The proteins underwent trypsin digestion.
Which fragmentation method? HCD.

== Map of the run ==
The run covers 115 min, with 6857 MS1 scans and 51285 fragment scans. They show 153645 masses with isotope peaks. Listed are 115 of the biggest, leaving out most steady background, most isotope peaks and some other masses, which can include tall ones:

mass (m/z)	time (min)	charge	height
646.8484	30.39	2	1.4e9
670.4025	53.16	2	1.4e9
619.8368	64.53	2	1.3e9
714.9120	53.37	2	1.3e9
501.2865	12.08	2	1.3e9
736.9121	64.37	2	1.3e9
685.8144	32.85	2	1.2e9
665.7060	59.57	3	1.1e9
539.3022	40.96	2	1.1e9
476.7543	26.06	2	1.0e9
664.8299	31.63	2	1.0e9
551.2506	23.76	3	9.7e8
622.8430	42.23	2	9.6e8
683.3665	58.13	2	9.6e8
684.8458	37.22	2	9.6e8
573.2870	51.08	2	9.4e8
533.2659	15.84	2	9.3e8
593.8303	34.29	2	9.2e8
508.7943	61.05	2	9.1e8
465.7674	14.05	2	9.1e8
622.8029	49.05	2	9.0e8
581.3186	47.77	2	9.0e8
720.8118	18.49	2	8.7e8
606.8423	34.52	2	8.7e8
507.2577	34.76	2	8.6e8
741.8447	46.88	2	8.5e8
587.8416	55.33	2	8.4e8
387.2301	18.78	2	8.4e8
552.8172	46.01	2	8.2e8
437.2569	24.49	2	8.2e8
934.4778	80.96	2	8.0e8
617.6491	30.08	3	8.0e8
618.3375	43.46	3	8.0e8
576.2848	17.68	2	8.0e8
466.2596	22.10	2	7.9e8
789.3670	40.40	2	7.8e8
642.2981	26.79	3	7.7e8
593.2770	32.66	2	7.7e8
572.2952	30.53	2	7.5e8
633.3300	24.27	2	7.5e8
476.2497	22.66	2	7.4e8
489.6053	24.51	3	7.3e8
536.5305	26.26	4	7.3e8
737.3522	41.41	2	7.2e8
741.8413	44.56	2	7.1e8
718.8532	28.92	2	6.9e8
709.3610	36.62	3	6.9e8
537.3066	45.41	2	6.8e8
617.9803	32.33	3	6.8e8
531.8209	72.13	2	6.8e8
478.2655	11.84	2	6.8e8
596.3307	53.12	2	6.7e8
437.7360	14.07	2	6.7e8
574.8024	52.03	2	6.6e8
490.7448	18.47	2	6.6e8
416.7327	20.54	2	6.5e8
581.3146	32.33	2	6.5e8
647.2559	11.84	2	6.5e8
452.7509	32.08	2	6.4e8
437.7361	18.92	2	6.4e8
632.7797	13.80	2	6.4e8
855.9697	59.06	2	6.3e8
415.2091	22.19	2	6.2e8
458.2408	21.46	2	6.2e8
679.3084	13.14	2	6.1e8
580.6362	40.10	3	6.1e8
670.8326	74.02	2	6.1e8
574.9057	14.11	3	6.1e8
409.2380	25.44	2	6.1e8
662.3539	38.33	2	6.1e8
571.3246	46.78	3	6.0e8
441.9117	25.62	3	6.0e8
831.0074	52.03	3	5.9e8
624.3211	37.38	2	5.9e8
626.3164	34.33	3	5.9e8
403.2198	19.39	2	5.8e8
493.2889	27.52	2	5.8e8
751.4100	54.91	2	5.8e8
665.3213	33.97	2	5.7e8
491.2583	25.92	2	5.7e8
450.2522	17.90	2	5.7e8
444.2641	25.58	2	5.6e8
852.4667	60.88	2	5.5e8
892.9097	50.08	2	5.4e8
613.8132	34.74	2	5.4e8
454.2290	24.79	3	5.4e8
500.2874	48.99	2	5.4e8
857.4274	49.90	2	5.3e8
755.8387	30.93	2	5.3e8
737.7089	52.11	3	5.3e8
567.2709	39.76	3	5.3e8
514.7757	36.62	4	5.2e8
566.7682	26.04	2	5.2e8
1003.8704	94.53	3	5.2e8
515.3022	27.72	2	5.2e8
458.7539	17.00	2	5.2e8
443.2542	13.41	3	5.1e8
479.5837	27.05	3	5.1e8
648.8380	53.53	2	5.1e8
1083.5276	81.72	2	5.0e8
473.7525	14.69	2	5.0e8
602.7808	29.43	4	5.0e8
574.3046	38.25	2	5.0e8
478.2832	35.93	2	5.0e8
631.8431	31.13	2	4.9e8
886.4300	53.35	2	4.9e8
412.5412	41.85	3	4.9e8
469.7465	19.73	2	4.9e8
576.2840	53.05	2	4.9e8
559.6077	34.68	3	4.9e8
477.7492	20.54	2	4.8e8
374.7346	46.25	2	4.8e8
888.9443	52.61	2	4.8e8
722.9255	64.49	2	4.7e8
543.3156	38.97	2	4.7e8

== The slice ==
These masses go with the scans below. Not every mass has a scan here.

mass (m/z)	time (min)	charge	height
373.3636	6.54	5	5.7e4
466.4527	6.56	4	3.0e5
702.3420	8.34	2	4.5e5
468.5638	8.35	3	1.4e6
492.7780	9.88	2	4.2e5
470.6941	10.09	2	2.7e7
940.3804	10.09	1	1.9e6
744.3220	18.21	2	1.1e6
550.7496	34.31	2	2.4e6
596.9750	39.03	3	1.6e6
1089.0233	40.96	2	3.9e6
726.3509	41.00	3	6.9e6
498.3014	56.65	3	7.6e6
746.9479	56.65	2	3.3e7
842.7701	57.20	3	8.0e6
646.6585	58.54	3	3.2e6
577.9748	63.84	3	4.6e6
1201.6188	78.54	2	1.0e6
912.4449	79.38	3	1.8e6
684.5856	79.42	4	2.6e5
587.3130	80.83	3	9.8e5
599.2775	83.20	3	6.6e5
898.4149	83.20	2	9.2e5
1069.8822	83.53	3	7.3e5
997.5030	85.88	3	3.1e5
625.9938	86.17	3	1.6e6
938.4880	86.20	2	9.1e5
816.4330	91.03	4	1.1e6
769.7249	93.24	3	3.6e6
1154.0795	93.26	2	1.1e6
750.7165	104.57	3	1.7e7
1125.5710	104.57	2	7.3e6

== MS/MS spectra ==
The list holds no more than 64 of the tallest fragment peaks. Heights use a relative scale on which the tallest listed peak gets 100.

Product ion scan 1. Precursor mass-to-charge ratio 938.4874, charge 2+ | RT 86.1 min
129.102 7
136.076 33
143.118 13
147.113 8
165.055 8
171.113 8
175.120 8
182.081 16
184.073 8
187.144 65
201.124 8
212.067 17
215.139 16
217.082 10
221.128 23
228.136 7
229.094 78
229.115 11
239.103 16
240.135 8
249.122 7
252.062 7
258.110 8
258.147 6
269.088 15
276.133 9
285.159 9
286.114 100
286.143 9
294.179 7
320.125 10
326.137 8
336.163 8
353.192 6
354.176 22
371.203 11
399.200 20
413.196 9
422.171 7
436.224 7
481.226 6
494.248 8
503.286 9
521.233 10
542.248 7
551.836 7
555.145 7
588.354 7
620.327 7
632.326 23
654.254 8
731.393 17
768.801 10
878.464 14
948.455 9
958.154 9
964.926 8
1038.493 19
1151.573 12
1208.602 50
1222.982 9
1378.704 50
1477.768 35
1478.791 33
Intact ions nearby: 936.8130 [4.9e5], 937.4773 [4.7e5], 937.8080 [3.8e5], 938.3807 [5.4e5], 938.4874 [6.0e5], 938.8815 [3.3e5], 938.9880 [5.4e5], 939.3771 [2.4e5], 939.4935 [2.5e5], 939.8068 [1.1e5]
Peak annotations:
147.113 y1 +K
503.286 y4 +ENL
632.326 y5 +E
731.393 y6 +V
878.464 y7 +F
1038.493 y8 +C(cam)
1151.573 y9 +L
1208.602 y10 +G
1378.704 y12 +GL
1477.768 y13 +V
229.094 b2 +NN
286.114 b3 +G
399.200 b4 +I
129.102 y1-H2O
212.067 b2-NH3
269.088 b3-NH3
371.203 a4
143.118 internal GI-CO
171.113 internal GI
228.136 internal NL
Interpretation: NNGIVGLGLC(cam)FVEENLK
Assignment confidence: secure, 99%

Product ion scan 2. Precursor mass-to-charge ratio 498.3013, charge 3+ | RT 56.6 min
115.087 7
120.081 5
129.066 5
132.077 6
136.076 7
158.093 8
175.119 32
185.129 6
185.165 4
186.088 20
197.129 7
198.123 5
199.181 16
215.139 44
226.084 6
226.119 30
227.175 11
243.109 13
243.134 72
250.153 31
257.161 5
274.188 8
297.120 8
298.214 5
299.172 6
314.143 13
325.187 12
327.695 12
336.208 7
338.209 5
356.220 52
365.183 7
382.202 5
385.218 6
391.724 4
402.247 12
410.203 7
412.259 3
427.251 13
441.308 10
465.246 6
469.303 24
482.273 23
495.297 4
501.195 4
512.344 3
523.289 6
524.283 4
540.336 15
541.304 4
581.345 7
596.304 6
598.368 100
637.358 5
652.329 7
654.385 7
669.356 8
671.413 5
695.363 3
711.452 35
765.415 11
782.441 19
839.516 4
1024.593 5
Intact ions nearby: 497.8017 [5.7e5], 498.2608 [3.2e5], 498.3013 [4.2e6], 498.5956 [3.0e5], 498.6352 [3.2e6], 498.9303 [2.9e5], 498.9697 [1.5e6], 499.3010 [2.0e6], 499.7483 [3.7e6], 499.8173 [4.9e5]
Peak annotations:
175.119 y1 +R
274.188 y2 +V
402.247 y3 +Q
250.153 y4^2+ +P
598.368 y5 +V
711.452 y6 +I
839.516 y7 +Q
1024.593 y9 +AN
243.134 b2 +LE
356.220 b3 +L
469.303 b4 +I
540.336 b5 +A
654.385 b6 +N
782.441 b7 +Q
158.093 y1-NH3
257.161 y2-NH3
385.218 y3-NH3
482.273 y4-NH3
581.345 y5-NH3
338.209 b3-H2O
637.358 b6-NH3
765.415 b7-NH3
215.139 a2
441.308 a4
512.344 a5
185.129 internal IA
186.088 internal AN
197.129 internal VP
198.123 internal PQ-CO
199.181 internal LI-CO
226.119 internal PQ
227.175 internal LI
243.109 internal NQ
298.214 internal LIA
299.172 internal IAN
325.187 internal VPQ
412.259 internal LIAN
Interpretation: LELIANQIVPQVR
Assignment confidence: secure, 99%

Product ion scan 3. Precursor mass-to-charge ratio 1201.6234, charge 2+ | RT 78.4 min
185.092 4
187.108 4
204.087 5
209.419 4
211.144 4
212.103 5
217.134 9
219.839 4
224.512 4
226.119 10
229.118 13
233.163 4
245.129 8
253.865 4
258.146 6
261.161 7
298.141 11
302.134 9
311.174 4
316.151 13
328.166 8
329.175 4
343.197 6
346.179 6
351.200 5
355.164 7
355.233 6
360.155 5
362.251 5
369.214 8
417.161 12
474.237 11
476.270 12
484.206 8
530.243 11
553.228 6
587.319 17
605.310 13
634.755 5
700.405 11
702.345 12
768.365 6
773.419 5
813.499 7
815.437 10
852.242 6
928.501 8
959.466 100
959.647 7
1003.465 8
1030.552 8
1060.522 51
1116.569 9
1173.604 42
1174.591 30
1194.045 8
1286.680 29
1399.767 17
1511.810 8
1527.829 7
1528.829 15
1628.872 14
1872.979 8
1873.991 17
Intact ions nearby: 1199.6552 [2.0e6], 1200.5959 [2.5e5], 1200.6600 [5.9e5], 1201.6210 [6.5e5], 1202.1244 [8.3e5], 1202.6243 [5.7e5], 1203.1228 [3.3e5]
Peak annotations:
476.270 y4
605.310 y5 +E
959.466 y8 +PQE
1060.522 y9 +T
1173.604 y10 +L
1286.680 y11 +L
1399.767 y12 +L
1527.829 y13 +Q
1628.872 y14 +T
1872.979 y16 +PF
229.118 b2 +ID
316.151 b3 +S
530.243 b5 +VD
1003.465 b9
1116.569 b10 +L
258.146 y2-H2O
928.501 y16-NH3^2+
298.141 b3-H2O
187.108 internal SV
217.134 internal PF-CO
226.119 internal PQ
245.129 internal PF
302.134 internal DSV
343.197 internal TQL
355.233 internal QLL
360.155 internal DPF
417.161 internal DSVD
474.237 internal PFTQ
484.206 internal PQEE
587.319 internal PFTQL
700.405 internal PFTQLL
1873.991 y16 13C
Interpretation: IDSVDPFTQLLLTPQEESIEK
Assignment confidence: secure, 99%

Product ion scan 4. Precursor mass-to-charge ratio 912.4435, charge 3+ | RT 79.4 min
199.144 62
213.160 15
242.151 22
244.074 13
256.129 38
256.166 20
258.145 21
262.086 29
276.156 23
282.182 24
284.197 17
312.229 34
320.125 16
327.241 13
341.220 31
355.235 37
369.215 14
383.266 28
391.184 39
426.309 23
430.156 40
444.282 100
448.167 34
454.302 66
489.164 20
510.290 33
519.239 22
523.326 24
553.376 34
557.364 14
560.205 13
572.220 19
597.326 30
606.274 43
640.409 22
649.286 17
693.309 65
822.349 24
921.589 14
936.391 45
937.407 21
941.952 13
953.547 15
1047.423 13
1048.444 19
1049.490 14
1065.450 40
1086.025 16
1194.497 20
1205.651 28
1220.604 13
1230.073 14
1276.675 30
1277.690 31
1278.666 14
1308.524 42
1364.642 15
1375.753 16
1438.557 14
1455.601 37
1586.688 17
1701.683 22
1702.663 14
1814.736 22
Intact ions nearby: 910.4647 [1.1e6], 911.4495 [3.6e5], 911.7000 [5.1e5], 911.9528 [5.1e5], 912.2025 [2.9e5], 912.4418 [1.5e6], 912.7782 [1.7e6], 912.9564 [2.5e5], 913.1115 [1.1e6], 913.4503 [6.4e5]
Peak annotations:
276.156 y2 +EK
391.184 y3 +D
519.239 y4 +Q
606.274 y5 +S
693.309 y6 +S
822.349 y7 +E
936.391 y8 +N
1065.450 y9 +E
1194.497 y10 +E
1308.524 y11 +N
1455.601 y12 +F
1701.683 y14 +DM
1814.736 y15 +L
1048.444 y18^2+ +PAL
199.144 b2 +VV
312.229 b3 +L
383.266 b4 +A
454.302 b5 +A
553.376 b6 +V
640.409 b7 +S
921.589 b10 +PAL
258.145 y2-H2O
1047.423 y9-H2O
1438.557 y12-NH3
426.309 a5
213.160 internal VL
242.151 internal AAV
256.129 internal SPA
256.166 internal LAA
282.182 internal PAL
284.197 internal VLA
355.235 internal VLAA
369.215 internal SPAL
510.290 internal PALLD
Interpretation: VVLAAVSPALLDMFNEENESSQDEK
Assignment confidence: secure, 99%

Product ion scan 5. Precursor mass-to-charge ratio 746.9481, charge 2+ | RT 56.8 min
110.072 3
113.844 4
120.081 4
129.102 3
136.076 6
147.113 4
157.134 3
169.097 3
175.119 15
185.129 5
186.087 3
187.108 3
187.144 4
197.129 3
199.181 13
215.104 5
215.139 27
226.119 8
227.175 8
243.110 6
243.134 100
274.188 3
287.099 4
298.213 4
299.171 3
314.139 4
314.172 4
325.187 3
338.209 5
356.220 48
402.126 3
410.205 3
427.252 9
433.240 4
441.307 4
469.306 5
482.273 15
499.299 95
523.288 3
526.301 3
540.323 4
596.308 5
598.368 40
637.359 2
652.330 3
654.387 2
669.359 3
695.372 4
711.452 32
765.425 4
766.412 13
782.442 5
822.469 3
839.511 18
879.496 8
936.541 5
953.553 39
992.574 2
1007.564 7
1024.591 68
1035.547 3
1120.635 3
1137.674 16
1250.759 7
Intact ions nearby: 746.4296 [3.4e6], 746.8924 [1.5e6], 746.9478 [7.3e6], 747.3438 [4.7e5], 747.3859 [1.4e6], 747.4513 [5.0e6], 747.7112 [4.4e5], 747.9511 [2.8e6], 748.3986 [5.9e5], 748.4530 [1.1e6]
Same neutral mass as scan 2, at another charge and at about the same time. The peaks in common include scan 2's b6, b7, y1, y2, y5, y6, y7 and y9.
Peak annotations:
175.119 y1 +R
274.188 y2 +V
499.299 y4 +PQ
598.368 y5 +V
711.452 y6 +I
839.511 y7 +Q
953.553 y8 +N
1024.591 y9 +A
1137.674 y10 +I
1250.759 y11 +L
243.134 b2 +LE
356.220 b3 +L
469.306 b4 +I
654.387 b6 +AN
782.442 b7 +Q
482.273 y4-NH3
1007.564 y9-NH3
338.209 b3-H2O
637.359 b6-NH3
215.139 a2
441.307 a4
157.134 internal IA-CO
185.129 internal IA
186.087 internal AN
197.129 internal VP
199.181 internal LI-CO
226.119 internal PQ
227.175 internal LI
243.110 internal NQ
298.213 internal LIA
299.171 internal IAN
325.187 internal VPQ
Interpretation: LELIANQIVPQVR
Assignment confidence: secure, 99%

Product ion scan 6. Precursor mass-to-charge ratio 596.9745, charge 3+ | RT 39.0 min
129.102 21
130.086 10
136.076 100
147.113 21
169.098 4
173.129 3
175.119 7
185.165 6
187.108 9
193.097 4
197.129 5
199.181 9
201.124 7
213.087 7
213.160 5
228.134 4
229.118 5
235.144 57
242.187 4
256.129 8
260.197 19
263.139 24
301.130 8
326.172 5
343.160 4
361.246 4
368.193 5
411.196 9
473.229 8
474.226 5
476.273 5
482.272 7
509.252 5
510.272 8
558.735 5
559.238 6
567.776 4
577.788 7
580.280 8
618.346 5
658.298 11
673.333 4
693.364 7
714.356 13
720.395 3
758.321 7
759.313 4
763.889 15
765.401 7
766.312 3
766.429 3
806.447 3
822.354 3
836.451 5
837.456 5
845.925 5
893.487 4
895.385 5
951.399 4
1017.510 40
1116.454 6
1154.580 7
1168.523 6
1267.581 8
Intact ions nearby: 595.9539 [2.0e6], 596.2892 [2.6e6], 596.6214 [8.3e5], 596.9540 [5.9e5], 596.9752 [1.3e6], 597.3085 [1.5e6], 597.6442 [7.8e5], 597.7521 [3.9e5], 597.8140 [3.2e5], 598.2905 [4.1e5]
Peak annotations:
147.113 y1 +K
260.197 y2 +L
476.273 y4 +TD
1017.510 y9
1154.580 y10 +H
577.788 y10^2+
714.356 y13^2+ +SSV
763.889 y14^2+ +V
263.139 b2 +VY
129.102 y1-H2O
130.086 y1-NH3
242.187 y2-H2O
235.144 a2
169.098 internal VS-H2O
173.129 internal LS-CO
187.108 internal VS
201.124 internal LS
213.087 internal PD
229.118 internal DL
326.172 internal PDL
411.196 internal SSVH
136.076 Y immonium
Interpretation: VYVSSVHPDLSETDLK
Assignment confidence: probable, 90%

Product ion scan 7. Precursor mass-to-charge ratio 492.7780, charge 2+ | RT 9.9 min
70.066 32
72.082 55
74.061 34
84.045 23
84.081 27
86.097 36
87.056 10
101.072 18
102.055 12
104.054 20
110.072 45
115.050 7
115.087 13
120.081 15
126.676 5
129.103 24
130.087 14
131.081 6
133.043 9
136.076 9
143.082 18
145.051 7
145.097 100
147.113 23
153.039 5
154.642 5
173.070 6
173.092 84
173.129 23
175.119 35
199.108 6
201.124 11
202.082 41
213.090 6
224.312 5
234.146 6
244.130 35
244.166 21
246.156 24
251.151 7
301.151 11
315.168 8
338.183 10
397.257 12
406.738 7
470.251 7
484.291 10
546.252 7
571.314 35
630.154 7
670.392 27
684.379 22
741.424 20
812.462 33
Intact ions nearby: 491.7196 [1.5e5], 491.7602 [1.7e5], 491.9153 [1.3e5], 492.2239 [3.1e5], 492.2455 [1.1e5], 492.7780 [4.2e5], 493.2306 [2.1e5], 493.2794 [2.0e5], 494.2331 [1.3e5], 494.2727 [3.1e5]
Peak annotations:
147.113 y1 +K
397.257 y3 +HL
484.291 y4 +S
571.314 y5 +S
670.392 y6 +V
741.424 y7 +A
812.462 y8 +A
406.738 y8^2+
173.092 b2 +TA
244.130 b3 +A
315.168 b4 +A
129.103 y1-H2O
130.087 y1-NH3
74.061 a1
145.097 a2
115.087 internal AA-CO
143.082 internal AA
251.151 internal HL
338.183 internal SHL
72.082 V immonium
84.081 K-NH3 immonium
86.097 L/I immonium
110.072 H immonium
Interpretation: TAAAVSSHLK
Assignment confidence: secure, 99%

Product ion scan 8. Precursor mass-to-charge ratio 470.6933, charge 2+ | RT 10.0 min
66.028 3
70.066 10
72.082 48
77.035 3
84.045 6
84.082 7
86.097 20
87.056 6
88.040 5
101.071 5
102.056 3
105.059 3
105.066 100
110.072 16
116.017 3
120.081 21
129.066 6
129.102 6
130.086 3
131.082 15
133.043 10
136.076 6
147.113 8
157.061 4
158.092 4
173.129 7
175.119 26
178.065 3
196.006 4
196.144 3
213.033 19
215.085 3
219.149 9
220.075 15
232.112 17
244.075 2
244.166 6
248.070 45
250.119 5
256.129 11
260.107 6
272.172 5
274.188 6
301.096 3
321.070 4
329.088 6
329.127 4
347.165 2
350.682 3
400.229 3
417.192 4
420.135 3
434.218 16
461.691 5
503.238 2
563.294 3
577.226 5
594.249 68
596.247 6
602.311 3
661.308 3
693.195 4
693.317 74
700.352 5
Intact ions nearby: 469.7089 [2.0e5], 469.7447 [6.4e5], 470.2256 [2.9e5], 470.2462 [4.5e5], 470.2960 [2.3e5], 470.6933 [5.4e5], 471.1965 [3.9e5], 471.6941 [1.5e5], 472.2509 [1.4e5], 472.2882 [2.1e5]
Peak annotations:
175.119 y1 +R
274.188 y2 +V
434.218 y3 +C(cam)
594.249 y4 +C(cam)
693.317 y5 +V
347.165 y5^2+
248.070 b2 +SC(cam)
158.092 y1-NH3
417.192 y3-NH3
577.226 y4-NH3
329.127 b3-H2O
220.075 a2
461.691 precursor-H2O^2+
232.112 internal C(cam)V-CO
260.107 internal C(cam)V
321.070 internal C(cam)C(cam)
420.135 internal C(cam)VC(cam)
72.082 V immonium
133.043 C(cam) immonium
Interpretation: SC(cam)VC(cam)C(cam)VR
Assignment confidence: secure, 99%

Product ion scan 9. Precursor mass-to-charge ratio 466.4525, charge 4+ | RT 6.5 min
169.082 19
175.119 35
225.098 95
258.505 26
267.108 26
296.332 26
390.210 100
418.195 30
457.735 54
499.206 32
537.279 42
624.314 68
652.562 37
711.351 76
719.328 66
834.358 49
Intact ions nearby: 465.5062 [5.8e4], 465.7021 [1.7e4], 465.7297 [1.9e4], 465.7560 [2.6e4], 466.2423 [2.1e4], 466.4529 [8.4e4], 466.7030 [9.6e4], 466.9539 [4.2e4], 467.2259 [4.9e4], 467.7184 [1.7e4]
Peak annotations:
175.119 y1 +R
390.210 y4 +GAS
537.279 y5 +F
624.314 y6 +S
225.098 b2 +SH
267.108 internal HE
Interpretation: SHHESHGGGHESSFGASR
Assignment confidence: probable, 90%

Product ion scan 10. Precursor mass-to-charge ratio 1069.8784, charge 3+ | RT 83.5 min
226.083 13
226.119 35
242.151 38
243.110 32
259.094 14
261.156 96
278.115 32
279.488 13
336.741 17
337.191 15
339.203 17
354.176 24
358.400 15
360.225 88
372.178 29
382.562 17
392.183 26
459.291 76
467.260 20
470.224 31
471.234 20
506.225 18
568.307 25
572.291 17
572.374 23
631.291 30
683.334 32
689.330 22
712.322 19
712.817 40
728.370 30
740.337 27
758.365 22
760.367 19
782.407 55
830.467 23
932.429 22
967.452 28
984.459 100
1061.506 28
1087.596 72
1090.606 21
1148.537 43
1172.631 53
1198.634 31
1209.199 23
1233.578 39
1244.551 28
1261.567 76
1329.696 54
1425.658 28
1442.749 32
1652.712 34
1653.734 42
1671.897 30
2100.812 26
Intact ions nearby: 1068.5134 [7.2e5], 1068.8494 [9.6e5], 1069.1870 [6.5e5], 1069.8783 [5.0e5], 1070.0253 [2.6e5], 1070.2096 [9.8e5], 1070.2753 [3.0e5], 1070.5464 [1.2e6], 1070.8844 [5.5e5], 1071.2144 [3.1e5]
Peak annotations:
261.156 y2 +NK
360.225 y3 +V
459.291 y4 +V
572.374 y5 +I
830.467 y7 +EE
1087.596 y10 +GSI
1329.696 y12 +NQ
467.260 b5
568.307 b6 +T
683.334 b7 +D
782.407 b8 +V
984.459 b10 +SD
1261.567 b12 +YN
1198.634 y11-NH3
1244.551 b12-NH3
1233.578 a12
243.110 internal NQ
259.094 internal EE
278.115 internal YN
354.176 internal PANA
372.178 internal IEE
392.183 internal YLD
506.225 internal NYLD
Interpretation: LPANATDVSDYNYLDILNQGSIEEIVVNK
Assignment confidence: secure, 98%

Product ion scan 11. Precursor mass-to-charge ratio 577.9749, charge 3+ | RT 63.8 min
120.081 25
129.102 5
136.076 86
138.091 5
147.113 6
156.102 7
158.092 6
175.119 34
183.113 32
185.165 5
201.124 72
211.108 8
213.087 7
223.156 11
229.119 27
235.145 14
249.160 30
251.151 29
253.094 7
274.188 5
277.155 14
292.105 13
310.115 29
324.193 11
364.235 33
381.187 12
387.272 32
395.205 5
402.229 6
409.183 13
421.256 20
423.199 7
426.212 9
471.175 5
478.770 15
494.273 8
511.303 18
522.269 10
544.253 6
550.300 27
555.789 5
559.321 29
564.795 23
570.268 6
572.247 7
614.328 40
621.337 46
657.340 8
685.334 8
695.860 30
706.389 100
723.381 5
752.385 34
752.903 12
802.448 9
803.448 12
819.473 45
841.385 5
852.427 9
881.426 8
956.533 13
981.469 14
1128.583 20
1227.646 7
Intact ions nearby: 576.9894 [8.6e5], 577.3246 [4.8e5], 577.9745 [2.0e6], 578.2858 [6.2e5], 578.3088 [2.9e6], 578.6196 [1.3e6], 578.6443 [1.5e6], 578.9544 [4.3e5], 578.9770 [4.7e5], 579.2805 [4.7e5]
Peak annotations:
175.119 y1 +R
387.272 y3 +VL
559.321 y5 +GD
706.389 y6 +F
819.473 y7 +I
956.533 y8 +H
478.770 y8^2+
1128.583 y10 +GD
564.795 y10^2+
1227.646 y11 +V
614.328 y11^2+
695.860 y12^2+ +Y
229.119 b2 +EV
158.092 y1-NH3
802.448 y7-NH3
555.789 y10-H2O^2+
211.108 b2-H2O
324.193 b3-H2O
201.124 a2
249.160 internal LY-CO
253.094 internal DH
277.155 internal LY
310.115 internal GDH
409.183 internal VGDH
423.199 internal GDHI
120.081 F immonium
136.076 Y immonium
Interpretation: EVLYVGDHIFGDVLR
Assignment confidence: secure, 99%
Likely also present: LHLFPDEEMAEFVR, 3+, precursor 578.29. Ions: b2 251.151, y2 274.188, b3 364.235, y3 421.256, b4 511.303, y4 550.300, y5 621.337, b6 723.381, b7 852.427, b8 981.469

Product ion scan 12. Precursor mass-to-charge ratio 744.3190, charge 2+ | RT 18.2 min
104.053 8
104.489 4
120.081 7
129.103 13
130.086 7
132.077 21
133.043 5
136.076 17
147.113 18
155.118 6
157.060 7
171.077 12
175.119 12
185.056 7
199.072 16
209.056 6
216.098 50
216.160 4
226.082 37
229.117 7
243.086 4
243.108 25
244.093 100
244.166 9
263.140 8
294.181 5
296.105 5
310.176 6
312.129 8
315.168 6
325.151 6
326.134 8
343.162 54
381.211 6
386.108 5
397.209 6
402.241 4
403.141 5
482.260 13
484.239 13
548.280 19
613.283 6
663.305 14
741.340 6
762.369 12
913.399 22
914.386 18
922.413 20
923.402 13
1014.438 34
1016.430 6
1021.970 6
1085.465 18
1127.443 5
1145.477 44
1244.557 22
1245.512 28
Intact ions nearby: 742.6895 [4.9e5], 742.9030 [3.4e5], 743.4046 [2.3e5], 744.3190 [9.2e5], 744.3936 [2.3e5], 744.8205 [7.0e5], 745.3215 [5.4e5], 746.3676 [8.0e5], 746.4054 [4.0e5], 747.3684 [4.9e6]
Peak annotations:
147.113 y1 +K
310.176 y2 +Y
397.209 y3 +S
484.239 y4 +S
613.283 y5 +E
741.340 y6 +Q
913.399 y8 +GD
1014.438 y9 +T
1145.477 y10 +M
1244.557 y11 +V
244.093 b2 +NE
343.162 b3 +V
129.103 y1-H2O
130.086 y1-NH3
226.082 b2-H2O
325.151 b3-H2O
326.134 b3-NH3
216.098 a2
315.168 a3
229.117 internal EV
104.053 M immonium
136.076 Y immonium
Interpretation: NEVMTGDQESSYK
Assignment confidence: secure, 99%

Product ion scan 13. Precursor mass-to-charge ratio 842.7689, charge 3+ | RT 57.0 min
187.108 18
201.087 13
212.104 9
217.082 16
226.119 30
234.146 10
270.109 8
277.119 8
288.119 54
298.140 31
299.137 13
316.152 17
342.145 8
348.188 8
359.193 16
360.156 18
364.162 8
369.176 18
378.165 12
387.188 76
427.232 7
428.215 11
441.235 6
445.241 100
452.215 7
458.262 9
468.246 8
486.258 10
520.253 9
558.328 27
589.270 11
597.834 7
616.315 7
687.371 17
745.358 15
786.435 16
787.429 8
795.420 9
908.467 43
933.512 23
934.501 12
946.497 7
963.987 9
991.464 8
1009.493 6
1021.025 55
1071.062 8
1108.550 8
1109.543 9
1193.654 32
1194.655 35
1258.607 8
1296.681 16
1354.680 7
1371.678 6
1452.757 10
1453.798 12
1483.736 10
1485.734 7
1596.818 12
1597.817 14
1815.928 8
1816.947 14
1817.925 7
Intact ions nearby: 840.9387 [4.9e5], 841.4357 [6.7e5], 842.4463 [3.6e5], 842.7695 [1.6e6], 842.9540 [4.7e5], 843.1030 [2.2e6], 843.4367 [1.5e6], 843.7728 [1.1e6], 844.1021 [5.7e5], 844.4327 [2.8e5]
Peak annotations:
234.146 y2 +SK
348.188 y3 +N
445.241 y4 +P
558.328 y5 +L
687.371 y6 +E
786.435 y7 +V
933.512 y8 +F
1296.681 y11 +YTV
1452.757 y13 +GV
795.420 y14^2+ +H
1815.928 y16 +PE
908.467 y16^2+
1021.025 y18^2+ +PQ
187.108 b2 +VS
316.152 b3 +E
387.188 b4 +A
486.258 b5 +V
427.232 y4-H2O
428.215 y4-NH3
963.987 y17-NH3^2+
298.140 b3-H2O
369.176 b4-H2O
468.246 b5-H2O
359.193 a4
458.262 a5
201.087 internal EA
212.104 internal PN
217.082 internal SE
226.119 internal PQ
270.109 internal SEA-H2O
288.119 internal SEA
299.137 internal PNS
364.162 internal PEH
452.215 internal PQPE
520.253 internal PEHGV
589.270 internal PQPEH
1816.947 y16 13C
Interpretation: VSEAVPQPEHGVYTVFVELPNSK
Assignment confidence: secure, 99%

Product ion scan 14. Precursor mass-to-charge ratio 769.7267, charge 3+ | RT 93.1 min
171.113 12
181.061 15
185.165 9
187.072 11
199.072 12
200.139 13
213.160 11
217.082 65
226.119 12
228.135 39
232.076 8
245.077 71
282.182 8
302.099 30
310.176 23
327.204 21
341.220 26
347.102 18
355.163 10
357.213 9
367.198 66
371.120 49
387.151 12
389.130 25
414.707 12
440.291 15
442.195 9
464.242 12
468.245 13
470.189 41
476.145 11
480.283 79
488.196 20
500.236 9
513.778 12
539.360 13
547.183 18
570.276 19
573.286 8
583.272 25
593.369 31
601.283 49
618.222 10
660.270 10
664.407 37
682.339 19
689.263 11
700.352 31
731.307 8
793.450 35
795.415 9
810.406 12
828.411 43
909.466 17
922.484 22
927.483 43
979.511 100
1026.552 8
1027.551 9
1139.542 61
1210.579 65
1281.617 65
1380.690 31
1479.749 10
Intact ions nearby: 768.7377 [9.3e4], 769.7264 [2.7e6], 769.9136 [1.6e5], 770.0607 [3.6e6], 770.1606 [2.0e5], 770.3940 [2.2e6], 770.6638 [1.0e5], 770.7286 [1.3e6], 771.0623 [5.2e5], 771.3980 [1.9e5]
Peak annotations:
310.176 y2 +YK
367.198 y3 +G
480.283 y4 +L
593.369 y5 +I
664.407 y6 +A
793.450 y7 +E
922.484 y8 +E
979.511 y9 +G
1139.542 y10 +C(cam)
570.276 y10^2+
1210.579 y11 +A
1281.617 y12 +A
1380.690 y13 +V
1479.749 y14 +V
245.077 b2 +DE
302.099 b3 +G
389.130 b4 +S
488.196 b5 +V
601.283 b6 +L
700.352 b7 +V
828.411 b8 +Q
927.483 b9 +V
1026.552 b10 +V
371.120 b4-H2O
470.189 b5-H2O
583.272 b6-H2O
682.339 b7-H2O
810.406 b8-H2O
909.466 b9-H2O
217.082 a2
573.286 a6
171.113 internal VA
185.165 internal VL-CO
187.072 internal EG
200.139 internal VQ-CO
213.160 internal VL
228.135 internal VQ
232.076 internal AC(cam)
327.204 internal VQV
341.220 internal LVQ
347.102 internal C(cam)GE
357.213 internal GSVL
387.151 internal GEEA
440.291 internal VLVQ
476.145 internal C(cam)GEE
1027.551 b10 13C
Interpretation: DEGSVLVQVVAAC(cam)GEEAILGYK
Assignment confidence: secure, 99%

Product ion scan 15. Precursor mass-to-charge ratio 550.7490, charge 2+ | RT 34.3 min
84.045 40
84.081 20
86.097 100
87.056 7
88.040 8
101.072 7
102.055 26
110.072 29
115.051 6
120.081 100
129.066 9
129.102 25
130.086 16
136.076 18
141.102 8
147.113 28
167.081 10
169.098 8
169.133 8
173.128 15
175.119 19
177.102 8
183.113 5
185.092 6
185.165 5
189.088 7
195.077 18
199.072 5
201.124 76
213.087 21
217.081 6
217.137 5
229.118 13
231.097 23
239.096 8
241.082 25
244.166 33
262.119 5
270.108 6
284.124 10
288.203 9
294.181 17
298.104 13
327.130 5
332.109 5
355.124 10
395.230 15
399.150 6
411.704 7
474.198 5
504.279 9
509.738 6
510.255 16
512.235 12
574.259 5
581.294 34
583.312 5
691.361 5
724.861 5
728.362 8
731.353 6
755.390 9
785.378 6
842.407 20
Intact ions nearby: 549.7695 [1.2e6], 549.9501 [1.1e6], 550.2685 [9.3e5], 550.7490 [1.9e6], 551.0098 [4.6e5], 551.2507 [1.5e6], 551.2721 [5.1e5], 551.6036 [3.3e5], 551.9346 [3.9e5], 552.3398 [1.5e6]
Peak annotations:
147.113 y1 +K
294.181 y2 +F
395.230 y3 +T
510.255 y4 +D
581.294 y5 +A
728.362 y6 +F
785.378 y7 +G
842.407 y8 +G
129.102 y1-H2O
130.086 y1-NH3
241.082 b2-H2O
298.104 b3-H2O
355.124 b4-H2O
102.055 a1
231.097 a2
262.119 internal GGF
84.045 E-H2O immonium
84.081 K-NH3 immonium
88.040 D immonium
120.081 F immonium
Interpretation: EEGGFADTFK
Assignment confidence: secure, 99%

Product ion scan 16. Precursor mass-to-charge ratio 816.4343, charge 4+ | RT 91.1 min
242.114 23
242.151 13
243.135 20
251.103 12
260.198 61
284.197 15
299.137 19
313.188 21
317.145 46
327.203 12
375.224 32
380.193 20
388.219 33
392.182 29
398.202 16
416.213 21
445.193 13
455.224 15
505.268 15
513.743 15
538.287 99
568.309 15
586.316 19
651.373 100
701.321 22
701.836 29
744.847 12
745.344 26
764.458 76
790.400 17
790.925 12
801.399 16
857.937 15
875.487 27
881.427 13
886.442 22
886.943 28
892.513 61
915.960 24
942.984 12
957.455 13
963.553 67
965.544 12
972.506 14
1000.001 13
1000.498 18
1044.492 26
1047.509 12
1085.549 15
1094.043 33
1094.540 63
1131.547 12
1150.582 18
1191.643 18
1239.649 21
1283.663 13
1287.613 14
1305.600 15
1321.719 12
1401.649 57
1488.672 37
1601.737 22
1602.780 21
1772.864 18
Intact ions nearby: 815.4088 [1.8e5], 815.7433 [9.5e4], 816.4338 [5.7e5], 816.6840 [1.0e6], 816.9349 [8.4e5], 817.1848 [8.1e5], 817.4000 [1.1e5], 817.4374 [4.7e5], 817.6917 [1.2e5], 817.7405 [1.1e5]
Peak annotations:
260.198 y2 +LK
375.224 y3 +D
538.287 y4 +Y
651.373 y5 +I
764.458 y6 +L
892.513 y7 +Q
963.553 y8 +A
317.145 b4
416.213 b5 +V
586.316 b7 +GL
1094.043 b21^2+
1150.582 b22^2+ +L
875.487 y7-NH3
242.114 b3-H2O
299.137 b4-H2O
398.202 b5-H2O
455.224 b6-H2O
568.309 b7-H2O
388.219 a5
242.151 internal QL
243.135 internal IE
251.103 internal YS
284.197 internal GLI
313.188 internal LAQ
327.203 internal GVGL
392.182 internal DIY
445.193 internal SIED
505.268 internal LIYD
1094.540 b21^2+ 13C
Interpretation: STAGVGLISPPPHHDIYSIEDLAQLIYDLK
Assignment confidence: probable, 90%

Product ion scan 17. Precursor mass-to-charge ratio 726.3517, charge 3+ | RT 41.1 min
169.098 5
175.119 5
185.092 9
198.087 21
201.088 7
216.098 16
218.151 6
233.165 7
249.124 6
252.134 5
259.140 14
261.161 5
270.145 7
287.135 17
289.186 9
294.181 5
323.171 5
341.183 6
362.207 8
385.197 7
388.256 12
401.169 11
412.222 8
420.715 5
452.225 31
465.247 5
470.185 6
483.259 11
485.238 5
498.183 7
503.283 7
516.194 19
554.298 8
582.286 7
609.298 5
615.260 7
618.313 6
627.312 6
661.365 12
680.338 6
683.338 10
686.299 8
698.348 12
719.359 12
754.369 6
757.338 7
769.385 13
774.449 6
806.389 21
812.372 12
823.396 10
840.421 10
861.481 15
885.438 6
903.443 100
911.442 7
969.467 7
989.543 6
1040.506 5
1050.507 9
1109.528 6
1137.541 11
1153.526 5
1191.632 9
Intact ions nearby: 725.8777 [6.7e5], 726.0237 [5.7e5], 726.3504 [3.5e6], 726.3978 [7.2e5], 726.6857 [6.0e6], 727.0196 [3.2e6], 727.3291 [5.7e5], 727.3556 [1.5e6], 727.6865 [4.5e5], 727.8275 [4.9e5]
Peak annotations:
218.151 y2 +AK
289.186 y3 +A
388.256 y4 +V
503.283 y5 +D
618.313 y6 +D
719.359 y7 +T
806.389 y8 +S
903.443 y9 +P
452.225 y9^2+
1050.507 y10 +F
1137.541 y11 +S
216.098 b3 +ASG
287.135 b4 +A
627.312 b8
698.348 b9 +A
769.385 b10 +A
840.421 b11 +A
969.467 b12 +E
1040.506 b13 +A
885.438 y9-H2O
198.087 b3-H2O
609.298 b8-H2O
680.338 b9-H2O
1109.528 b14-H2O
259.140 a4
169.098 internal AP
185.092 internal PS
201.088 internal AE
252.134 internal PAT-H2O
270.145 internal PAT
341.183 internal APAT
401.169 internal PSTD
412.222 internal PATAA
483.259 internal PATAAA
516.194 internal PSTDD
615.260 internal PSTDDV
Interpretation: ASGAPATAAAAEASFPSTDDVAAK
Assignment confidence: secure, 99%

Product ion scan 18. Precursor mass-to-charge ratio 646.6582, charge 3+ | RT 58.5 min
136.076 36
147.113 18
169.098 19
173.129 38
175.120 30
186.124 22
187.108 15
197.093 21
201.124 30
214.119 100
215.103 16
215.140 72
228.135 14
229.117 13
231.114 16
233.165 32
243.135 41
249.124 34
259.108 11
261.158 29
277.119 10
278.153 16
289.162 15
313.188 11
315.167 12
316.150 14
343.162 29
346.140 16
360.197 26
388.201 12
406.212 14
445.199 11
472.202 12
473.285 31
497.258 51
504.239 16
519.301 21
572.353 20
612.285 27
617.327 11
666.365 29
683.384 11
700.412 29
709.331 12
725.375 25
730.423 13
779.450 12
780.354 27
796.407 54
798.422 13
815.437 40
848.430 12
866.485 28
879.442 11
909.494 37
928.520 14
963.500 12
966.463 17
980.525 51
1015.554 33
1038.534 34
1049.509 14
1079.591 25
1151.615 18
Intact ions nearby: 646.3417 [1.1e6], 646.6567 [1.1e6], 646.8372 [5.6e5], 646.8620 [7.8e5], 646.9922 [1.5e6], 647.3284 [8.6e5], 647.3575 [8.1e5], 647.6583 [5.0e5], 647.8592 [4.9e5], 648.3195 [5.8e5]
Peak annotations:
175.120 y1 +R
289.162 y2 +N
360.197 y3 +A
497.258 y4 +H
612.285 y5 +D
725.375 y6 +L
796.407 y7 +A
909.494 y8 +I
1038.534 y9 +E
1151.615 y10 +L
848.430 y15^2+
243.135 b2 +LE
445.199 b4 +SD
215.140 a2
316.150 internal SDI
343.162 internal DIN
472.202 internal NDLE
Interpretation: LESDINDLEIALDHANR
Assignment confidence: secure, 99%

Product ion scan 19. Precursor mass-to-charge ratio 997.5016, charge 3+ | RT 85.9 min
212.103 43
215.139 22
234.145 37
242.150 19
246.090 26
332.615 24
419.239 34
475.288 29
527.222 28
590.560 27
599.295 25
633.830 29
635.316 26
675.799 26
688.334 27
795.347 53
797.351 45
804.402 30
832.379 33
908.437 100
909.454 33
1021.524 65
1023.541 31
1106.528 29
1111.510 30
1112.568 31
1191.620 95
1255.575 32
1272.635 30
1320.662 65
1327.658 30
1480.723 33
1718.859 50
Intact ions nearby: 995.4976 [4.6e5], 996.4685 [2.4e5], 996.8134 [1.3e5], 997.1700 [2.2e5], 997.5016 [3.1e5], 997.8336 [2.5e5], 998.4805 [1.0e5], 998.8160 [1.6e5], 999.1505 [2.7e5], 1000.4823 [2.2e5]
Peak annotations:
419.239 y3 +MIR
635.316 y5 +TD
795.347 y6 +C(cam)
908.437 y7 +L
1021.524 y8 +I
1191.620 y10 +GI
1320.662 y11 +E
1272.635 b12
527.222 internal EPNW
Interpretation: VLDQATDSTLVEPNWEGIILC(cam)TDMIR at M+1
Assignment confidence: probable, 90%

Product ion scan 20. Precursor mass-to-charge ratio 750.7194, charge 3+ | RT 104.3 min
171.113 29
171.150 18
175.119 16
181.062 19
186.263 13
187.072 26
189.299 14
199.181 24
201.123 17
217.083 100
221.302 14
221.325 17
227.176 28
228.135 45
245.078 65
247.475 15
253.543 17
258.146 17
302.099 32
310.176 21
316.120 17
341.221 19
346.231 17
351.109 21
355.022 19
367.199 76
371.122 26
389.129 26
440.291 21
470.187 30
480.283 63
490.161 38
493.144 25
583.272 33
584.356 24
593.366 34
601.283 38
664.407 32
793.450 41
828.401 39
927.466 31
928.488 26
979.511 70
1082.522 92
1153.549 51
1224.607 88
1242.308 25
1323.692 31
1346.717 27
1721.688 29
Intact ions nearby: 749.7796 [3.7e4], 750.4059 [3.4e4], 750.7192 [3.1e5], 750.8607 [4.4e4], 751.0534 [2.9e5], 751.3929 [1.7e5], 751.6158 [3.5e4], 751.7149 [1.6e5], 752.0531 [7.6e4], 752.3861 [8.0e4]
Relative to scan 14, this peptide measures about 57.02 Da lighter. Shared peaks include scan 14's b9, y2, y3, y4, y5, y6, y7 and y9. Moved by the same mass: scan 14's y10 to 1082.522, y11 to 1153.549, y12 to 1224.607.
Peak annotations:
310.176 y2 +YK
367.199 y3 +G
480.283 y4 +L
593.366 y5 +I
664.407 y6 +A
793.450 y7 +E
979.511 y9 +GE
1082.522 y10 +C
1153.549 y11 +A
1224.607 y12 +A
245.078 b2 +DE
302.099 b3 +G
389.129 b4 +S
601.283 b6 +VL
828.401 b8 +VQ
927.466 b9 +V
371.122 b4-H2O
470.187 b5-H2O
583.272 b6-H2O
217.083 a2
171.113 internal VA
187.072 internal EG
199.181 internal IL-CO
227.176 internal IL
228.135 internal VQ
341.221 internal LVQ
440.291 internal VLVQ
Interpretation: DEGSVLVQVVAACGEEAILGYK
Assignment confidence: secure, 99%

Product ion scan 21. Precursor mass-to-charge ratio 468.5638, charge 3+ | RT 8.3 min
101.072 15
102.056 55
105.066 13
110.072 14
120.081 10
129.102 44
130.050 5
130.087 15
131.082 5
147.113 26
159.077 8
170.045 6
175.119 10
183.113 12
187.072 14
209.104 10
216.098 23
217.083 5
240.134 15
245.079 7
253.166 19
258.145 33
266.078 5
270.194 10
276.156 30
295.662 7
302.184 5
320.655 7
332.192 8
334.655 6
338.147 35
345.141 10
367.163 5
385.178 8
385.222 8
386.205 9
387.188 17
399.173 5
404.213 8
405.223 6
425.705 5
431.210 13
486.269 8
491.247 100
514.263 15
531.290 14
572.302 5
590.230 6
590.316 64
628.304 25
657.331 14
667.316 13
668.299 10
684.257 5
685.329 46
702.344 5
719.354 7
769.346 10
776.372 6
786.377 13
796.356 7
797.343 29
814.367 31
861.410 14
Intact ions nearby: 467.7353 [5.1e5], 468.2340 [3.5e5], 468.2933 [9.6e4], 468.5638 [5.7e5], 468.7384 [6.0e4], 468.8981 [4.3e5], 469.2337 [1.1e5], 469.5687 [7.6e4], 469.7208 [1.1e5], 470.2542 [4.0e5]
Peak annotations:
147.113 y1 +K
276.156 y2 +E
404.213 y3 +Q
491.247 y4 +S
590.316 y5 +V
295.662 y5^2+
719.354 y6 +E
776.372 y7 +G
270.194 b2 +IR
385.222 b3 +D
514.263 b4 +E
628.304 b5 +N
685.329 b6 +G
814.367 b7 +E
129.102 y1-H2O
130.087 y1-NH3
258.145 y2-H2O
386.205 y3-H2O
387.188 y3-NH3
572.302 y5-H2O
702.344 y6-NH3
253.166 b2-NH3
667.316 b6-H2O
668.299 b6-NH3
334.655 b6-NH3^2+
796.356 b7-H2O
797.343 b7-NH3
399.173 b7-NH3^2+
486.269 a4
657.331 a6
786.377 a7
159.077 internal GE-CO
187.072 internal GE
216.098 internal SQ
217.083 internal DE-CO
245.079 internal DE
345.141 internal SQE
101.072 Q immonium
102.056 E immonium
Interpretation: IRDENGEVSQEK
Assignment confidence: secure, 99%

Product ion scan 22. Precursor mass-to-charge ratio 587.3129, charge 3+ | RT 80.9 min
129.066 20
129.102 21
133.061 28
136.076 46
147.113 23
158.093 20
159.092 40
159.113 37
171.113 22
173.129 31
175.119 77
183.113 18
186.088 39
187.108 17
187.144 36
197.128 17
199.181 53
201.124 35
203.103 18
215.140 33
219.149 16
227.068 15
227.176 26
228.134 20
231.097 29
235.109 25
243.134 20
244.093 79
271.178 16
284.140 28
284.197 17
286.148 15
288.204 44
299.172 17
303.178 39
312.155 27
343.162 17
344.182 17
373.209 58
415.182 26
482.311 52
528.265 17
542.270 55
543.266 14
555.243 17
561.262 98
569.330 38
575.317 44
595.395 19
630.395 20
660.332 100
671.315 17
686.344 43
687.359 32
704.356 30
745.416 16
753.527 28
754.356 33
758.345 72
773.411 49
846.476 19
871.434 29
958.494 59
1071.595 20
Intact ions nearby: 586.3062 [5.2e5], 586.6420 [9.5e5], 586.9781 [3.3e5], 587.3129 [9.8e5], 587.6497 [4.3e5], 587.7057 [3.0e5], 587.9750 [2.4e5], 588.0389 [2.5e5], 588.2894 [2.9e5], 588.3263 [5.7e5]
Peak annotations:
175.119 y1 +R
288.204 y2 +L
630.395 y6
745.416 y7 +D
846.476 y8 +T
187.108 b2 +SV
158.093 y1-NH3
271.178 y2-NH3
958.494 y9-NH3
159.113 a2
344.182 internal LET
159.092 W immonium
Interpretation: SVADWILETDGTALLR
Assignment confidence: probable, 90%
Likely also present: LILSDVTFLSEGYFR, 3+, precursor 587.31. Ions: b2 227.176, y4 542.270, y5 671.315, y6 758.345, y7 871.434

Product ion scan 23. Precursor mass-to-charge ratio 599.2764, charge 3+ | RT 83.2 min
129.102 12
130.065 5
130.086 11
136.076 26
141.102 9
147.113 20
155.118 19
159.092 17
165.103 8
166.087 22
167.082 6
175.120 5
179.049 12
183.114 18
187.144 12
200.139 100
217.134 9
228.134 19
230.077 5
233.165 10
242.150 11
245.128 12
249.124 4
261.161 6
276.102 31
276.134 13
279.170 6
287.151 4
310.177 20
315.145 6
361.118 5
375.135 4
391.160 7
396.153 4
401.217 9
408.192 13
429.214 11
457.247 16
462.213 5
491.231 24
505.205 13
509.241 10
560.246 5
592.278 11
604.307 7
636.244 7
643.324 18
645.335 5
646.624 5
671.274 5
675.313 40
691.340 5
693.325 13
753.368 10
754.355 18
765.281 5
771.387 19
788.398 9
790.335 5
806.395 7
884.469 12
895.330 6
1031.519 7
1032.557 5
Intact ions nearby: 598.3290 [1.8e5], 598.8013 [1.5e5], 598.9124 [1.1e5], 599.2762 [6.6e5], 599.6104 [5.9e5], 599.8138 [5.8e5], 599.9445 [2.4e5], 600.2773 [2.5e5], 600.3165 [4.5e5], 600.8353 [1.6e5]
Peak annotations:
147.113 y1 +K
310.177 y2 +Y
457.247 y3 +F
643.324 y4 +W
771.387 y5 +Q
884.469 y6 +L
276.134 b2 +FQ
391.160 b3 +D
505.205 b4 +N
636.244 b5 +M
765.281 b6 +E
129.102 y1-H2O
130.086 y1-NH3
754.355 y5-NH3
895.330 b7-NH3
361.118 internal DNM
375.135 internal NME
462.213 internal QWF
136.076 Y immonium
159.092 W immonium
Interpretation: FQDNMEFLQWFYK
Assignment confidence: secure, 99%

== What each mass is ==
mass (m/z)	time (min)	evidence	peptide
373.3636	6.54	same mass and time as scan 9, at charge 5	SHHESHGGGHESSFGASR
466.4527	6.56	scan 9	SHHESHGGGHESSFGASR
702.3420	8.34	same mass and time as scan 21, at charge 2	IRDENGEVSQEK
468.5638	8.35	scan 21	IRDENGEVSQEK
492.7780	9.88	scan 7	TAAAVSSHLK
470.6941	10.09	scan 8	SC(cam)VC(cam)C(cam)VR
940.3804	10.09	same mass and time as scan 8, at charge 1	SC(cam)VC(cam)C(cam)VR
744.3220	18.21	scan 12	NEVMTGDQESSYK
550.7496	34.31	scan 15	EEGGFADTFK
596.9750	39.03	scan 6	VYVSSVHPDLSETDLK
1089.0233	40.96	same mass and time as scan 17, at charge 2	ASGAPATAAAAEASFPSTDDVAAK
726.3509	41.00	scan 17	ASGAPATAAAAEASFPSTDDVAAK
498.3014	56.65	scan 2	LELIANQIVPQVR
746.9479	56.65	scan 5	LELIANQIVPQVR
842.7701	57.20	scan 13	VSEAVPQPEHGVYTVFVELPNSK
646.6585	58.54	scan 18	LESDINDLEIALDHANR
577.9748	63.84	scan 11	EVLYVGDHIFGDVLR
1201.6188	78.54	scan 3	IDSVDPFTQLLLTPQEESIEK
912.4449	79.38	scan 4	VVLAAVSPALLDMFNEENESSQDEK
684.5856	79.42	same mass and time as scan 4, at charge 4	VVLAAVSPALLDMFNEENESSQDEK
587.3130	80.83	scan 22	SVADWILETDGTALLR
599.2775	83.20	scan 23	FQDNMEFLQWFYK
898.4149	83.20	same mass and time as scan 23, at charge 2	FQDNMEFLQWFYK
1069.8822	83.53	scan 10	LPANATDVSDYNYLDILNQGSIEEIVVNK
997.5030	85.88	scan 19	VLDQATDSTLVEPNWEGIILC(cam)TDMIR at M+1
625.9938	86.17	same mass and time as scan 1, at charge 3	NNGIVGLGLC(cam)FVEENLK
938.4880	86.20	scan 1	NNGIVGLGLC(cam)FVEENLK
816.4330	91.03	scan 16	STAGVGLISPPPHHDIYSIEDLAQLIYDLK
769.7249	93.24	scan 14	DEGSVLVQVVAAC(cam)GEEAILGYK
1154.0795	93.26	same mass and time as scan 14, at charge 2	DEGSVLVQVVAAC(cam)GEEAILGYK
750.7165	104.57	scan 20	DEGSVLVQVVAACGEEAILGYK
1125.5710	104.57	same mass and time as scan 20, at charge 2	DEGSVLVQVVAACGEEAILGYK